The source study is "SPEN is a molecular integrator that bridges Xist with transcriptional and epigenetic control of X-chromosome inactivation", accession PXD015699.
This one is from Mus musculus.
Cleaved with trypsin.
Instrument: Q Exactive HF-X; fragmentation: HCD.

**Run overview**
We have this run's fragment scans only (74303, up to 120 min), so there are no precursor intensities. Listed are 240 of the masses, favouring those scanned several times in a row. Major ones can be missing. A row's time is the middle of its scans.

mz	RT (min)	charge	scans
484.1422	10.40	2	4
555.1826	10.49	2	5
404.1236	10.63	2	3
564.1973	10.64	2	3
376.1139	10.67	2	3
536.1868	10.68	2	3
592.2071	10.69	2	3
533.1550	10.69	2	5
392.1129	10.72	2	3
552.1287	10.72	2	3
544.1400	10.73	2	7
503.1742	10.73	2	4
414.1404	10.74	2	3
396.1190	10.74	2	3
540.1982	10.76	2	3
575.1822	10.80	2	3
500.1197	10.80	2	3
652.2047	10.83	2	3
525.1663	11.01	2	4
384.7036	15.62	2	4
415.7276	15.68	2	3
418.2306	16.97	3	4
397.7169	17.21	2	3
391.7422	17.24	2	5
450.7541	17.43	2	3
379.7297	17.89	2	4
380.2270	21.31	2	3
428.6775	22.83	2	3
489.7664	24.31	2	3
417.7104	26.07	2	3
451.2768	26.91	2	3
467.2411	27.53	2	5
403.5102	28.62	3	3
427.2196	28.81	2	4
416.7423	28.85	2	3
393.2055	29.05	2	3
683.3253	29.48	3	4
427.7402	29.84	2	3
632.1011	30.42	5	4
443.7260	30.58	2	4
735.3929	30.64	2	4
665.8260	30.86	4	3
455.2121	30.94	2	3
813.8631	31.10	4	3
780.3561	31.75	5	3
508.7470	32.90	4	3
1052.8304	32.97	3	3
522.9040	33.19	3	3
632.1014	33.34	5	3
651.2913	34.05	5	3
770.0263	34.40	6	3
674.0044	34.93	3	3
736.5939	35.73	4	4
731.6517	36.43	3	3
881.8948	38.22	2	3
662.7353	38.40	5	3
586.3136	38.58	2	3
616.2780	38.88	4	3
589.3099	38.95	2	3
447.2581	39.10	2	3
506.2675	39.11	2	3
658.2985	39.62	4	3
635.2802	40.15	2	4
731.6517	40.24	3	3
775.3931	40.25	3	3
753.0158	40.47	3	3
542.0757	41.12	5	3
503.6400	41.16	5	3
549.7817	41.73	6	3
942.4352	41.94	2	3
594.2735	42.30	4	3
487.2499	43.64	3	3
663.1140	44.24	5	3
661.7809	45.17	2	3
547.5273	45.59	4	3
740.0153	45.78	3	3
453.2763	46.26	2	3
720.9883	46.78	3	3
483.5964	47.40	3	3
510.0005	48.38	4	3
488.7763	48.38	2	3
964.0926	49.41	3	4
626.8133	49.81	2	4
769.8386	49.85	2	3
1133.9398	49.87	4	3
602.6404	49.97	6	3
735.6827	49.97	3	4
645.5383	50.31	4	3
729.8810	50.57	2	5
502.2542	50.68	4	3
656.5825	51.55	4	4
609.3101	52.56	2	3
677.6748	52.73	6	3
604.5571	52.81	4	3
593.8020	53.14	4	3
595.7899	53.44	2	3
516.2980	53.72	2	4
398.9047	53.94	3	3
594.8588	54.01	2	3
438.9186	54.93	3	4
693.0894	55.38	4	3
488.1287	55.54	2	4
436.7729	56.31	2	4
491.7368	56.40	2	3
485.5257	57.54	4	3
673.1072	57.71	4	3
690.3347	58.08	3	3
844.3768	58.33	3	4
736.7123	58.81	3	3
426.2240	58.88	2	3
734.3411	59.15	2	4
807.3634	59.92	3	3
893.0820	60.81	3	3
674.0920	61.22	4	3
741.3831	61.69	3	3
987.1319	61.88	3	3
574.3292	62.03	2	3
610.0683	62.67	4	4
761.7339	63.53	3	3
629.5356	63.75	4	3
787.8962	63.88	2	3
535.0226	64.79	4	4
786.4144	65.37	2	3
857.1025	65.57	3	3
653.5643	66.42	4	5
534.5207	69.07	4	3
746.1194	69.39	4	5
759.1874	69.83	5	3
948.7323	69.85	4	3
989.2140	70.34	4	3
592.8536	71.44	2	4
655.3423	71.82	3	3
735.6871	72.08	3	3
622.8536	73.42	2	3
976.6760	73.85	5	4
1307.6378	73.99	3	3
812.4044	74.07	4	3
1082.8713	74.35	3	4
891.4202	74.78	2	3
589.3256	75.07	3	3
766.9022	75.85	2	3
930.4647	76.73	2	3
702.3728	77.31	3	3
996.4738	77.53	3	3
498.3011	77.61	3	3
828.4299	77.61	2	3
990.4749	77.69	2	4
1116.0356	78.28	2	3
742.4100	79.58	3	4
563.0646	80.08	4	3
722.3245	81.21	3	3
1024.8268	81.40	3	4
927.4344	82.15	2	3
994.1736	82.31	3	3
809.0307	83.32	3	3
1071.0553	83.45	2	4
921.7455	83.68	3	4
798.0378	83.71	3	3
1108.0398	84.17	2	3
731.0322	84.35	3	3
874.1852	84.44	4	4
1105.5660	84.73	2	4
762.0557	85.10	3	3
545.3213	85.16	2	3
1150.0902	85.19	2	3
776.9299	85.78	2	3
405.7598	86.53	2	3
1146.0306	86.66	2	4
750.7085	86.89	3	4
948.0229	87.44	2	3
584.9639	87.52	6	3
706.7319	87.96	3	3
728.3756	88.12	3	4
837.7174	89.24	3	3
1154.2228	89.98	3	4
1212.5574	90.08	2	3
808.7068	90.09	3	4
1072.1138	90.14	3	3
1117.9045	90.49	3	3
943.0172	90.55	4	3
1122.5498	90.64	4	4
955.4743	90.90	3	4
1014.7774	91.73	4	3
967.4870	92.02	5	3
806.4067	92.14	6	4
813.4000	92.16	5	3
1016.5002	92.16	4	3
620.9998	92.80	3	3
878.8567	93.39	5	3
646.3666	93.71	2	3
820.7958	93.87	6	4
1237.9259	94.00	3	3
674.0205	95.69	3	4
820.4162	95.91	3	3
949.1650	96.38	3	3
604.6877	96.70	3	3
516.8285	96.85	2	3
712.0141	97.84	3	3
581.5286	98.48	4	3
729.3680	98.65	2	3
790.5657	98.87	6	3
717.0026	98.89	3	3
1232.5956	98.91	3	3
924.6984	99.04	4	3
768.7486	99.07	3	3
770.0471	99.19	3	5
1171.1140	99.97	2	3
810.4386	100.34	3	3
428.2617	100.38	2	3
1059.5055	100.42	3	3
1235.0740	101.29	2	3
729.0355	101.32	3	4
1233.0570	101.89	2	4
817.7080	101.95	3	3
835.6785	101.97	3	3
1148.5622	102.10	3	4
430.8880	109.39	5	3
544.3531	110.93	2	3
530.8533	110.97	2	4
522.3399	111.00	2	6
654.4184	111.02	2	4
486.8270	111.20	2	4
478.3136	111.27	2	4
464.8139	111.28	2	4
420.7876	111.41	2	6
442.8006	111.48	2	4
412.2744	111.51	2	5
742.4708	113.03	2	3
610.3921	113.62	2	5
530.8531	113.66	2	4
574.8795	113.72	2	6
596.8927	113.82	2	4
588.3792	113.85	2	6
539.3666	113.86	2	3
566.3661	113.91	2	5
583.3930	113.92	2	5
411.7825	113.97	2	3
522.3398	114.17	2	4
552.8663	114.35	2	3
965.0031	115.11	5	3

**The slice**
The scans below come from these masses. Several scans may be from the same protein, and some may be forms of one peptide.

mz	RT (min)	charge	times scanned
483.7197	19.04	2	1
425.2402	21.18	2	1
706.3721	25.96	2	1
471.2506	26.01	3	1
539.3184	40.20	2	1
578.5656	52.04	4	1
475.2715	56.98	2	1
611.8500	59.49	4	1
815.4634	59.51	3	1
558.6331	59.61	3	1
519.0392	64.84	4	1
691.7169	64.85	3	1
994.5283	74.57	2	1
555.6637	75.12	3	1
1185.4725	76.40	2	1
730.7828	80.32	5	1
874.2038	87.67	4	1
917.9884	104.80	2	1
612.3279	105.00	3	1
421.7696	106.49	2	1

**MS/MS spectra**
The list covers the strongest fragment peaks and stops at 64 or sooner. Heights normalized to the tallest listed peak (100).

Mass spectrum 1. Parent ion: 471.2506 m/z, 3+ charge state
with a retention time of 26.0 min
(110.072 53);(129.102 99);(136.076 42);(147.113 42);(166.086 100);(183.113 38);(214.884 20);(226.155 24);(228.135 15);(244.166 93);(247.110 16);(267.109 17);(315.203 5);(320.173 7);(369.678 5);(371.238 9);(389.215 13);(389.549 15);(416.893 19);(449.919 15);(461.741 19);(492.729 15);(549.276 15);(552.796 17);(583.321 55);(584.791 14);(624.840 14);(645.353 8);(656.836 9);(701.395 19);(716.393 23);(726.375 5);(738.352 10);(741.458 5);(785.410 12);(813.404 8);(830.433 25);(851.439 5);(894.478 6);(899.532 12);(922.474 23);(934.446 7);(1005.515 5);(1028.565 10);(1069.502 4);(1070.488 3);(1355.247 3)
Candidate peptides:
1. VM(+15.99)HETVRDLAPK	99%
Annotation:
147.113 y1
244.166 y2
315.203 y3
899.532 y8
1028.565 y9
583.321 y10^2
389.215 y10^3
656.836 y11^2
247.110 b2
492.729 b8^2
549.276 b9^2
584.791 b10^2
129.102 y1-18
226.155 y2-18
624.840 y11-64^2
183.113 b2-64
320.173 b3-64
449.919 prec-64^3
110.072 H immonium
389.549 y10^3+i

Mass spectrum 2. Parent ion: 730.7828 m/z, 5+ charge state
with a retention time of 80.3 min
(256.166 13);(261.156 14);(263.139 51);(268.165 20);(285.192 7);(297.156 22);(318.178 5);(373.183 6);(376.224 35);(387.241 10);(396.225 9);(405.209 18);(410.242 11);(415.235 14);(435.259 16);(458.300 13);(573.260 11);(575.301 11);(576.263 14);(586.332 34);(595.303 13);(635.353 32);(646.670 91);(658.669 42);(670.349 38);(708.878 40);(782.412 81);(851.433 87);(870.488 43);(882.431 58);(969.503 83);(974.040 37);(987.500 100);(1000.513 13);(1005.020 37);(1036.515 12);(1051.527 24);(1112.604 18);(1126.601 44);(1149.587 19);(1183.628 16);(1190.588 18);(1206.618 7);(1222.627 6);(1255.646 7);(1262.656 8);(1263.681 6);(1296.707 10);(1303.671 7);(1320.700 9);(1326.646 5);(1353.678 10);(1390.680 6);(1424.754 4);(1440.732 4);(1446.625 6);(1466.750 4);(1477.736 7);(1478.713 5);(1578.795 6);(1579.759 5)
Candidate peptides:
1. RTDEATFSKIPIGFIPLGQTSSLSHTLFAESGNK	90%
Annotation:
261.156 y2
318.178 y3
405.209 y4
1190.588 y11
1303.671 y12
1390.680 y13
1477.736 y14
1578.795 y15
882.431 y17^2
987.500 y19^2
658.669 y19^3
373.183 b3
573.260 b5
1036.515 b9
1149.587 b10
575.301 b10^2
708.878 b13^2
782.412 b14^2
268.165 int. PIG
396.225 int. PLGQ
415.235 int. PIGF

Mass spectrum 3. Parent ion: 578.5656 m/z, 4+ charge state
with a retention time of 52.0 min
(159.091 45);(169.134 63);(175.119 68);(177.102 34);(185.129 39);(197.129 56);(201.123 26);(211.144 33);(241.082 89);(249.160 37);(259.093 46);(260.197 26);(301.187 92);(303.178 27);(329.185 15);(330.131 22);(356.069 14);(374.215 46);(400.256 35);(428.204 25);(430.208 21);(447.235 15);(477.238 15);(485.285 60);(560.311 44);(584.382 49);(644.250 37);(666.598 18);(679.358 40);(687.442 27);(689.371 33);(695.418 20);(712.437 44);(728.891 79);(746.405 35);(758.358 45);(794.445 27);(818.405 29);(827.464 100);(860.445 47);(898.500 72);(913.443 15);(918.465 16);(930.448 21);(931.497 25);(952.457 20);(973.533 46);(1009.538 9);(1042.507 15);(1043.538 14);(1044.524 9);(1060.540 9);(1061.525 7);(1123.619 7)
Candidate peptides:
1. KGFNLEELEKNNAHSIQVLK	90%
Annotation:
260.197 y2
687.442 y6
1123.619 y10
447.235 b4
560.311 b5
689.371 b6
818.405 b7
931.497 b8
1060.540 b9
430.208 b4-17
1042.507 b9-18

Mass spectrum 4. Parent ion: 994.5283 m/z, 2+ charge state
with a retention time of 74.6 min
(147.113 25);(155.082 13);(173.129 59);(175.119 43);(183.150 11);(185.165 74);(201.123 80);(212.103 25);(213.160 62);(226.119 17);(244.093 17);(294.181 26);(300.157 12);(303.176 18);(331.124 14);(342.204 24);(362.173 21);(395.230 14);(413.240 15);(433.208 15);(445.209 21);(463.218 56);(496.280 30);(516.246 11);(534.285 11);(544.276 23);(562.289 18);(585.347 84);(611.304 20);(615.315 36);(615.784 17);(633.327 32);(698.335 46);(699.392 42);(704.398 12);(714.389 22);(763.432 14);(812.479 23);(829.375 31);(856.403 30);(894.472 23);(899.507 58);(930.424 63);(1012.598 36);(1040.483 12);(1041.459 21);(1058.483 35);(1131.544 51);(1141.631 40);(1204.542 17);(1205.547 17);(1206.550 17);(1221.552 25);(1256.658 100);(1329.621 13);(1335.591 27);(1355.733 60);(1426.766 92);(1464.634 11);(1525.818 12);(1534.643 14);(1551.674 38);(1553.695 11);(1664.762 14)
Candidate peptides:
1. TVFDVAVDELSLNPGKQR	99%
Annotation:
175.119 y1
303.176 y2
585.347 y5
699.392 y6
812.479 y7
899.507 y8
1012.598 y9
1141.631 y10
1256.658 y11
1355.733 y12
1426.766 y13
1525.818 y14
763.432 y14^2
894.472 y16^2
201.123 b2
463.218 b4
562.289 b5
633.327 b6
445.209 b4-18
544.276 b5-18
615.315 b6-18
714.389 b7-18
173.129 a2
155.082 int. PG
212.103 int. NP
362.173 int. VFD
433.208 int. FDVA

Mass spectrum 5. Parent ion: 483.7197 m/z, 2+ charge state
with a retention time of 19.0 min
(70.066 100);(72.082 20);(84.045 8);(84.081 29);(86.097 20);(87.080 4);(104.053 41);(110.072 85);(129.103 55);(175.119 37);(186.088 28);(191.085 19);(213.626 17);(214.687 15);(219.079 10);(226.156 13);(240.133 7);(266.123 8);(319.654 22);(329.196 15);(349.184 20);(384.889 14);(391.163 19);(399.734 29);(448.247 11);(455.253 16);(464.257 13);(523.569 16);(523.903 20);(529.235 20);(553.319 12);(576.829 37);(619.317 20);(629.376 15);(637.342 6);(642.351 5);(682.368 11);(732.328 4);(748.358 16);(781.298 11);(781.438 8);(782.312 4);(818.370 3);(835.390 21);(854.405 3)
Candidate peptides:
1. MSENGVSSR	99%
Annotation:
175.119 y1
349.184 y3
448.247 y4
619.317 y6
748.358 y7
835.390 y8
219.079 b2
818.370 y8-17
191.085 a2
72.082 V immonium
84.045 E-18 immonium
104.053 M immonium

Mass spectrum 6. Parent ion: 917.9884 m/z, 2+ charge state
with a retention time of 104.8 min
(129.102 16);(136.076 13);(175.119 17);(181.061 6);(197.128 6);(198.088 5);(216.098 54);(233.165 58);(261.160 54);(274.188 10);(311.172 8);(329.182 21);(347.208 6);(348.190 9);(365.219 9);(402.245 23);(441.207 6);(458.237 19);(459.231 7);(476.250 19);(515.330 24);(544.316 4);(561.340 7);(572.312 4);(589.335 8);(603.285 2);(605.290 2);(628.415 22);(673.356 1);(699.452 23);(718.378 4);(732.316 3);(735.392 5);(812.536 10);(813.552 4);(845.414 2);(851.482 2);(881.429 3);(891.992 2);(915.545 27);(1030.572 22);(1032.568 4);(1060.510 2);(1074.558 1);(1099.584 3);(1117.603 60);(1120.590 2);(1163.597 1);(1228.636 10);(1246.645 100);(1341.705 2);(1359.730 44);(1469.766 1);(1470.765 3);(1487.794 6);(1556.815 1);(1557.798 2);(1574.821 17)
Candidate peptides:
1. FLSQIESDCLALLQVR	99%
Annotation:
175.119 y1
274.188 y2
402.245 y3
515.330 y4
628.415 y5
699.452 y6
812.536 y7
915.545 y8
1030.572 y9
1117.603 y10
1246.645 y11
1359.730 y12
1487.794 y13
1574.821 y14
261.160 b2
348.190 b3
476.250 b4
589.335 b5
718.378 b6
1099.584 y10-18
1228.636 y11-18
1469.766 y13-18
1470.765 y13-17
735.392 y13-18^2
1556.815 y14-18
1557.798 y14-17
458.237 b4-18
572.312 b5-17
233.165 a2
561.340 a5
198.088 int. SQ-18
216.098 int. SQ
311.172 int. LSQ-18
329.182 int. LSQ

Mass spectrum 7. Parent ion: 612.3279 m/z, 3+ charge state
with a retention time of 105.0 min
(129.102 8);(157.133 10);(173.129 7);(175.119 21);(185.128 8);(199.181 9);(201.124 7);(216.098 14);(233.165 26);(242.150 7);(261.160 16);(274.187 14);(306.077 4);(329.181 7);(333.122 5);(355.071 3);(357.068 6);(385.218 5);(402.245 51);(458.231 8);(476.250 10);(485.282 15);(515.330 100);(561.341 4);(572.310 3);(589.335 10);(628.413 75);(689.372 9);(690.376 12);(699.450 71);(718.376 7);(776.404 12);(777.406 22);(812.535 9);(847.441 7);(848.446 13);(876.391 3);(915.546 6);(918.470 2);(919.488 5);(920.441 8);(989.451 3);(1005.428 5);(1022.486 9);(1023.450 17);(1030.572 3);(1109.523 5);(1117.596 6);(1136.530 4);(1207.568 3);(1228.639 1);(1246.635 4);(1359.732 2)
Same neutral mass as scan 6, in a different charge state and at about the same time. Shared peaks include scan 6's y4, y5, y6, y7, y8, y9, y10 and y12.
Candidate peptides:
1. FLSQIESDCLALLQVR	99%
Annotation:
175.119 y1
274.187 y2
402.245 y3
515.330 y4
628.413 y5
699.450 y6
812.535 y7
915.546 y8
1030.572 y9
1117.596 y10
1359.732 y12
261.160 b2
476.250 b4
589.335 b5
718.376 b6
920.441 b8
1023.450 b9
1136.530 b10
1207.568 b11
385.218 y3-17
1228.639 y11-18
572.310 b5-17
1005.428 b9-18
233.165 a2
561.341 a5
157.133 int. LA-28
173.129 int. LS-28
185.128 int. LA
201.124 int. LS
216.098 int. SQ
242.150 int. QI
306.077 int. SDC
329.181 int. LSQ

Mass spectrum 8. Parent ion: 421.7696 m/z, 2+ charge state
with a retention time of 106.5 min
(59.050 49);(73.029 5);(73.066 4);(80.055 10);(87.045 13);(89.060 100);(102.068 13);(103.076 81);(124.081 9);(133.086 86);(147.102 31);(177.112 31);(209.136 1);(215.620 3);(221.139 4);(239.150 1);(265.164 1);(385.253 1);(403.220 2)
Candidate peptides: no confident match

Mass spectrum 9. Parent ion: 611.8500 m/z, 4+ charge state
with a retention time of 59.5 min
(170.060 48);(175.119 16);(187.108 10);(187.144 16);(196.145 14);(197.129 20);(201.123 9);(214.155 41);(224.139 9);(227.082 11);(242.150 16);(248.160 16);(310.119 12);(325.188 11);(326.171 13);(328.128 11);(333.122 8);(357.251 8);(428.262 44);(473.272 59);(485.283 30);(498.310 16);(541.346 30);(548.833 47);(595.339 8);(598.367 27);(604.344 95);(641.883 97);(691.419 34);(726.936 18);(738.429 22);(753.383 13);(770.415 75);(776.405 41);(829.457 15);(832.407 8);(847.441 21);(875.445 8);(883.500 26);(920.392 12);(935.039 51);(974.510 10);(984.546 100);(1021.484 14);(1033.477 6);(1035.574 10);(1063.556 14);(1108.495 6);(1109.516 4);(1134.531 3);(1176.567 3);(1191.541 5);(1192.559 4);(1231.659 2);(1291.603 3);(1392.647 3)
Candidate peptides:
1. VSNFKPGVYAVSVTGRLPQGIVR	90%
Annotation:
175.119 y1
498.310 y9^2
548.833 y10^2
598.367 y11^2
641.883 y12^2
428.262 y12^3
691.419 y13^2
726.936 y14^2
935.039 y18^2
187.108 b2
829.457 b8
1063.556 b10
974.510 b9-18

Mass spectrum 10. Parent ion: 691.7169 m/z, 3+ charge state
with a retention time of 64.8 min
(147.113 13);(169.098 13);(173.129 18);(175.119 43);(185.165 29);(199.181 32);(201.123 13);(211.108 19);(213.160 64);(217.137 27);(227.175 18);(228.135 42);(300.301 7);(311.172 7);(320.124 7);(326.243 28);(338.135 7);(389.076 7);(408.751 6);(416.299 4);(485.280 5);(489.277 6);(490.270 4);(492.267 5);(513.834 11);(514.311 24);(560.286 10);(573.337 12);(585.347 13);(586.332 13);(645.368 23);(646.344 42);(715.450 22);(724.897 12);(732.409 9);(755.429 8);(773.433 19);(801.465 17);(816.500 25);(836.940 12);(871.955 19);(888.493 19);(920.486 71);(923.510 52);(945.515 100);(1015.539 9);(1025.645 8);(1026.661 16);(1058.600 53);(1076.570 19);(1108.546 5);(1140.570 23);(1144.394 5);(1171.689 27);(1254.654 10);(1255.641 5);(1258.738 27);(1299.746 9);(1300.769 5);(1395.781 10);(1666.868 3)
Candidate peptides:
1. VQSSYLHSLLETGELLRK	99%
Annotation:
147.113 y1
416.299 y3
715.450 y6
816.500 y7
408.751 y7^2
1258.738 y11
1395.781 y12
923.510 y16^2
228.135 b2
211.108 b2-17
320.124 int. SSY-18
338.135 int. SSY
Likely also present: VIIIGSGVSGLAAAR (2+, m/z 692.42): y1 175.119, b2 213.160, b3 326.243, y7 645.368, y9 801.465, y10 888.493, y11 945.515, y12 1058.600, y13 1171.689

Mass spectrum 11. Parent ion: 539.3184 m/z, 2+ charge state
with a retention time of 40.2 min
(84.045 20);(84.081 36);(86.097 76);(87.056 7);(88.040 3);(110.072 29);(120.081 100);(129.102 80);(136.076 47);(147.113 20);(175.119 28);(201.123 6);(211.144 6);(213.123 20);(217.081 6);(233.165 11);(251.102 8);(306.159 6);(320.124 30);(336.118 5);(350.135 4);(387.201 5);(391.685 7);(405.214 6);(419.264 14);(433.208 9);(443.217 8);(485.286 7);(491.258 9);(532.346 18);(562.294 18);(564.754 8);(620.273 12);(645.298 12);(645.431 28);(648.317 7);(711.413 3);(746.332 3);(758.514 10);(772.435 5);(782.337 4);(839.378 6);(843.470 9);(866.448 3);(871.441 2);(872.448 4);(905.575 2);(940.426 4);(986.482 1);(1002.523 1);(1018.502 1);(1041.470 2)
Candidate peptides:
1. GDFIIIGSKK	99%
Annotation:
147.113 y1
419.264 y4
532.346 y5
645.431 y6
758.514 y7
905.575 y8
320.124 b3
433.208 b4
129.102 y1-18
405.214 a4
84.081 K-17 immonium
86.097 L/I immonium
88.040 D immonium
120.081 F immonium
Likely also present: YGDSEFTVQSTTGHCVHMR (4+, m/z 539.49): y1 175.119, y2 306.159, b3 336.118, y3 443.217, y5 645.298, y7 839.378, y8 940.426, y9 1041.470

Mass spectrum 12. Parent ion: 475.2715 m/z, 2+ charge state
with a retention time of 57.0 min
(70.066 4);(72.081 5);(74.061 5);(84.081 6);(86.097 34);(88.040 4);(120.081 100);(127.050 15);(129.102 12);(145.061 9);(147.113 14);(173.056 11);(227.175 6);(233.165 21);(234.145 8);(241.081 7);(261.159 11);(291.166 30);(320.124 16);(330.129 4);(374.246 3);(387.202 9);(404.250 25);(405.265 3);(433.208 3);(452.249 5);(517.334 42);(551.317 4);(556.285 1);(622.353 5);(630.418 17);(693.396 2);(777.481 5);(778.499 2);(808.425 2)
Against scan 11, the neutral mass is about 128.09 Da lighter. The peaks in common include that scan's b3, b4 and y1. Shifted by that mass: scan 11's y4 to 291.166 (y3 here), y5 to 404.250 (y4 here), y6 to 517.334 (y5 here), y7 to 630.418 (y6 here), y8 to 777.481 (y7 here).
Candidate peptides:
1. GDFIIIGSK	99%
Annotation:
147.113 y1
234.145 y2
291.166 y3
404.250 y4
517.334 y5
630.418 y6
777.481 y7
173.056 b2
320.124 b3
433.208 b4
129.102 y1-18
145.061 a2
227.175 int. II
233.165 int. FI-28
261.159 int. FI
374.246 int. FII
84.081 K-17 immonium
86.097 L/I immonium
88.040 D immonium
120.081 F immonium

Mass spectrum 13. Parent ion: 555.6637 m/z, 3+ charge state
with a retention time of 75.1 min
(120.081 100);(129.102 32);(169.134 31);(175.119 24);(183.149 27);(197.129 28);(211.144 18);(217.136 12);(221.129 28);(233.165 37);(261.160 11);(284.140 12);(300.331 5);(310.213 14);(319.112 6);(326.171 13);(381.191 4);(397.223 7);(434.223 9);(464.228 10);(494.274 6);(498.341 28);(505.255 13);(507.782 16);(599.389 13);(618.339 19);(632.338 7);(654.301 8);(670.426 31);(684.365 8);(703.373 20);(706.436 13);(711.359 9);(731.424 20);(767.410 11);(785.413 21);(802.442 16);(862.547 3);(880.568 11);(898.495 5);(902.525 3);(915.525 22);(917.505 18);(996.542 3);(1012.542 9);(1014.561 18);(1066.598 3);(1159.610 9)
Candidate peptides:
1. KMPLDLSPLATPIIR	90%
Annotation:
175.119 y1
498.341 y4
599.389 y5
670.426 y6
880.568 y8
1066.598 b10
862.547 y8-18
767.410 b7-18
Likely also present: FLTFFNLTHISAEK (3+, m/z 556.63): b2 261.160, y4 434.223, y6 684.365, y7 785.413, y8 898.495, y9 1012.542, y10 1159.610

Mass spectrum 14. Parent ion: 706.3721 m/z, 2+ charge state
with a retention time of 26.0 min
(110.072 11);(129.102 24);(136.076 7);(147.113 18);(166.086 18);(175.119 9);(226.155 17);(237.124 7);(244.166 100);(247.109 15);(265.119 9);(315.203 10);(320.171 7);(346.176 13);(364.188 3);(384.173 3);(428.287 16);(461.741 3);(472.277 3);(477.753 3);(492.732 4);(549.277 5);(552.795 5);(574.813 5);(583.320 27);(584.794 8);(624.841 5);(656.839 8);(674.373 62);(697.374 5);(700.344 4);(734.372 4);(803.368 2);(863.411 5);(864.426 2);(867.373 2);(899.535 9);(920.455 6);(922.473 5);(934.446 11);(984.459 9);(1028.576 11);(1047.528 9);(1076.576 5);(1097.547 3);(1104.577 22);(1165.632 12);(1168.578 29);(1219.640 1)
Same neutral mass as scan 1, in a different charge state and at about the same time. Shared peaks include scan 1's b10^2, y1, y2, y3, y8, y9, y10^2 and y11^2.
Candidate peptides:
1. VM(+15.99)HETVRDLAPK	99%
Annotation:
147.113 y1
244.166 y2
315.203 y3
428.287 y4
899.535 y8
1028.576 y9
1165.632 y10
583.320 y10^2
656.839 y11^2
247.109 b2
384.173 b3
984.459 b8
492.732 b8^2
1097.547 b9
549.277 b9^2
1168.578 b10
584.794 b10^2
129.102 y1-18
226.155 y2-18
574.813 y10-17^2
624.841 y11-64^2
320.171 b3-64
920.455 b8-64
1104.577 b10-64
674.373 prec-64^2
110.072 H immonium

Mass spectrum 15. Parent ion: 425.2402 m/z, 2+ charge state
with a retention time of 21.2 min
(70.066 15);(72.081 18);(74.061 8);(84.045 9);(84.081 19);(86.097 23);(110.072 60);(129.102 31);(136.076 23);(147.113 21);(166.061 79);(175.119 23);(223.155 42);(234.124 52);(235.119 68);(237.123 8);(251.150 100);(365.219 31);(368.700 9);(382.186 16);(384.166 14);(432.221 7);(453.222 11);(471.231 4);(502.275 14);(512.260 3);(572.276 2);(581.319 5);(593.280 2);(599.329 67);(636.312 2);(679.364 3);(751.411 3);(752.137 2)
Candidate peptides:
1. LHPHFAK	85%
Annotation:
147.113 y1
365.219 y3
502.275 y4
599.329 y5
368.700 y6^2
251.150 b2
129.102 y1-18
223.155 a2
235.119 int. HP
382.186 int. PHF
453.222 int. PHFA
70.066 P immonium
84.081 K-17 immonium
86.097 L/I immonium
110.072 H immonium

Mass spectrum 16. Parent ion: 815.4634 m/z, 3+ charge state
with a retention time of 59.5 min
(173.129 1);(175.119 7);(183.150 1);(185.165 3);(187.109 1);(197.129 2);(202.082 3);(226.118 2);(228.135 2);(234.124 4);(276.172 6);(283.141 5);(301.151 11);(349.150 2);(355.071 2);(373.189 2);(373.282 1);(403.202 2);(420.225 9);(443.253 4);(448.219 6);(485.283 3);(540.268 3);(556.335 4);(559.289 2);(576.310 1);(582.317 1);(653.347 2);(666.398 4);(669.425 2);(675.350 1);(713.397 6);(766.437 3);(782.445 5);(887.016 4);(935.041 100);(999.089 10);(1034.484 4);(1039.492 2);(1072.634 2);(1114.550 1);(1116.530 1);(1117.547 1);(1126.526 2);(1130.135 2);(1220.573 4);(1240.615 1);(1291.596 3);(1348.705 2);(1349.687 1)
Same neutral mass as scan 9, in a different charge state and at about the same time. Recurring here: scan 9's b2, y1 and y18^2.
Candidate peptides:
1. VSNFKPGVYAVSVTGRLPQGIVR	90%
Annotation:
175.119 y1
935.041 y18^2
999.089 y19^2
1072.634 y20^2
782.445 y22^3
187.109 b2
301.151 b3
448.219 b4
576.310 b5
1348.705 b13
283.141 b3-18
559.289 b5-17
420.225 a4
202.082 int. SN
226.118 int. PQ
276.172 int. FK
349.150 int. SNF

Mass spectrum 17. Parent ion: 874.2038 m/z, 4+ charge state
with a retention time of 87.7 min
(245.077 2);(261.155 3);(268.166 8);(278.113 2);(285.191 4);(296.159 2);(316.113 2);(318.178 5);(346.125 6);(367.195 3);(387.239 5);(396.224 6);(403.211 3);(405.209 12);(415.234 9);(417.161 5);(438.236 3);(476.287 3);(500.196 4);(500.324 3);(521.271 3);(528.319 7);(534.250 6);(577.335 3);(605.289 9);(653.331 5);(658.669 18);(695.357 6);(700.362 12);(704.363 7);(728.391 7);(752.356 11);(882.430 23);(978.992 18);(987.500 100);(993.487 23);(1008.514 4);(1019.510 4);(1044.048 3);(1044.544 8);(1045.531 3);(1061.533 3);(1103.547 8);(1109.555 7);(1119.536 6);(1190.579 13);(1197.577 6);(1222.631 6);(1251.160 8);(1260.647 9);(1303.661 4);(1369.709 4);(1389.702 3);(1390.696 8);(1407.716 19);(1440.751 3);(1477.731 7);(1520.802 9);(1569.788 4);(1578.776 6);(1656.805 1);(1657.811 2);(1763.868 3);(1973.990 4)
Relative to scan 2, this peptide measures about 156.09 Da lighter. Recurring here: that scan's y11, y12, y13, y14, y15, y17^2, y19^2 and y19^3. Moved by the same mass, divided by the ion's charge: that scan's b5 to 417.161 (b4 here), b10 to 993.487 (b9 here), b14^2 to 704.363 (b13^2 here).
Candidate peptides:
1. TDEATFSKIPIGFIPLGQTSSLSHTLFAESGNK	99%
Annotation:
261.155 y2
318.178 y3
405.209 y4
534.250 y5
605.289 y6
752.356 y7
1103.547 y10
1190.579 y11
1303.661 y12
1390.696 y13
1477.731 y14
1578.776 y15
1763.868 y17
882.430 y17^2
1973.990 y19
987.500 y19^2
658.669 y19^3
1044.048 y20^2
1251.160 y24^2
346.125 b3
417.161 b4
993.487 b9
1260.647 b12
1407.716 b13
704.363 b13^2
1520.802 b14
978.992 y19-17^2
500.196 b5-18
1389.702 b13-18
695.357 b13-18^2
245.077 int. DE
268.166 int. PIG
316.113 int. DEA
396.224 int. PLGQ
415.234 int. PIGF
476.287 int. FSKI
528.319 int. PIGFI
1044.544 y20^2+i

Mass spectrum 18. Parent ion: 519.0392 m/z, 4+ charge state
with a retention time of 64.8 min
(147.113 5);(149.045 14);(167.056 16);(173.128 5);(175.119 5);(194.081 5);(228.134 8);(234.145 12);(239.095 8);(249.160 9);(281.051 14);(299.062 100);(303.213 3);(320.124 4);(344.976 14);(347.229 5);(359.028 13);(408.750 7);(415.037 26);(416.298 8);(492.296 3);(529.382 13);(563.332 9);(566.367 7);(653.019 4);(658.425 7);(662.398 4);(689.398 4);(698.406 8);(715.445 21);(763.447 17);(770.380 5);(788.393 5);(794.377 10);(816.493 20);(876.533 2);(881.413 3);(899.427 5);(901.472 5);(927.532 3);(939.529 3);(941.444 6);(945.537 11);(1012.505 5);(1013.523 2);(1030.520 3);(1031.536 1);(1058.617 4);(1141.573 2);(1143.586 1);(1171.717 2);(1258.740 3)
The same neutral mass as scan 10, at another charge and at about the same time. The peaks in common include scan 10's b2, y1, y3, y6, y7, y7^2 and y11.
Candidate peptides:
1. VQSSYLHSLLETGELLRK	99%
Annotation:
147.113 y1
303.213 y2
416.298 y3
529.382 y4
658.425 y5
715.445 y6
816.493 y7
408.750 y7^2
945.537 y8
1058.617 y9
1258.740 y11
698.406 y12^2
228.134 b2
927.532 y8-18
689.398 y12-18^2

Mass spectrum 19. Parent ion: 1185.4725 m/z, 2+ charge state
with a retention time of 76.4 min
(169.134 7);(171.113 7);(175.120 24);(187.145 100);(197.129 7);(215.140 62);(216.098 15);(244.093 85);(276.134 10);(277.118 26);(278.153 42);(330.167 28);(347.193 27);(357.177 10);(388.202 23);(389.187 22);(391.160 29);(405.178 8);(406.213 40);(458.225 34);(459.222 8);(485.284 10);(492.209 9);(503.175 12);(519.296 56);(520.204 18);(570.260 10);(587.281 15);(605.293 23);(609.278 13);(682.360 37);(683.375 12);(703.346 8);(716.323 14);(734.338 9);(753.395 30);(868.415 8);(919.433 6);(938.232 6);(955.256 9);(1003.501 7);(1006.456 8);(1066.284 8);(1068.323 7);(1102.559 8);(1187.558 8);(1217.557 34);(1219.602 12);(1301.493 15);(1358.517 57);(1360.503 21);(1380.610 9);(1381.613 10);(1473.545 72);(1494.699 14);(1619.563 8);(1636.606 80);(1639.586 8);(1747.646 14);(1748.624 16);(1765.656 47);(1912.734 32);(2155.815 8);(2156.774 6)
Candidate peptides: no confident match

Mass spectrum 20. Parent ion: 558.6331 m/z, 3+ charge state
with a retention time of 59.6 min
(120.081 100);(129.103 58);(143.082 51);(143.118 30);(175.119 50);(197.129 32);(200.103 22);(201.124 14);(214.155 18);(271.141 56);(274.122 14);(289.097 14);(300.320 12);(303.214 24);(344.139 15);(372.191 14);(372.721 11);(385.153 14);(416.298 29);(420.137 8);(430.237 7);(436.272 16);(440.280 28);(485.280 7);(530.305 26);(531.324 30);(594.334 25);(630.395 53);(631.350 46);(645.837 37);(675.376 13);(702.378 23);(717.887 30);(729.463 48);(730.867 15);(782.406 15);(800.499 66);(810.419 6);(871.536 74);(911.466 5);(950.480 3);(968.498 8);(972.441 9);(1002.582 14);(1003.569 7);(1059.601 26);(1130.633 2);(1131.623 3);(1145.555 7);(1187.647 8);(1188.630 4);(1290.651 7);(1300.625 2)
Candidate peptides:
1. AAQLCGAGMAAVVDKIR	99%
Annotation:
175.119 y1
416.298 y3
531.324 y4
630.395 y5
729.463 y6
800.499 y7
871.536 y8
436.272 y8^2
1002.582 y9
1059.601 y10
530.305 y10^2
1130.633 y11
1187.647 y12
594.334 y12^2
645.837 y13^2
702.378 y14^2
143.082 b2
271.141 b3
200.103 int. AQ
274.122 int. LCG
289.097 int. CGAG

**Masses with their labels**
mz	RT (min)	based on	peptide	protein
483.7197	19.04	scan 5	MSENGVSSR	Naa25
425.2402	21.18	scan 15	LHPHFAK	Hk2
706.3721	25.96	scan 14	VM(+15.99)HETVRDLAPK	Hk2
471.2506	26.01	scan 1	VM(+15.99)HETVRDLAPK	Hk2
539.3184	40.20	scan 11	GDFIIIGSKK	Agk
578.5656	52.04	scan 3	KGFNLEELEKNNAHSIQVLK	Gnl3
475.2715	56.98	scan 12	GDFIIIGSK	Agk
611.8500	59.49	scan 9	VSNFKPGVYAVSVTGRLPQGIVR	Supt4h1a (or a close relative)
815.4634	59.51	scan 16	VSNFKPGVYAVSVTGRLPQGIVR	Supt4h1a (or a close relative)
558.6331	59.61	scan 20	AAQLCGAGMAAVVDKIR	Hk2
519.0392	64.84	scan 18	VQSSYLHSLLETGELLRK	Naa25
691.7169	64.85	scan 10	VQSSYLHSLLETGELLRK	Naa25
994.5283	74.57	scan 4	TVFDVAVDELSLNPGKQR	Hk2
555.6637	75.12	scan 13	KMPLDLSPLATPIIR	Atf2
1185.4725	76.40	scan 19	no label	-
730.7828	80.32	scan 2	RTDEATFSKIPIGFIPLGQTSSLSHTLFAESGNK	Agk
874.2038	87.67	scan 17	TDEATFSKIPIGFIPLGQTSSLSHTLFAESGNK	Agk
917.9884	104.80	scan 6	FLSQIESDCLALLQVR	Hk2
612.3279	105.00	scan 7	FLSQIESDCLALLQVR	Hk2
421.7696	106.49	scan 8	no label	-

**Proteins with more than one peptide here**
- Scans 1, 4, 6, 7, 14, 15 and 20: 5 peptides of Hexokinase-2 (Hk2, O08528). These scans cover residues 723-740, 786-801, 830-846 and 867-885 of its 917 residues.
- Scans 2, 11, 12 and 17: 4 peptides of Acylglycerol kinase, mitochondrial (Agk, Q9ESW4). These scans cover residues 138-171 and 342-351 of its 421 residues.
- Scans 5, 10 and 18: 2 peptides of N-alpha-acetyltransferase 25, NatB auxiliary subunit (Naa25, Q8BWZ3). These scans cover residues 715-723 and 945-962 of its 972 residues.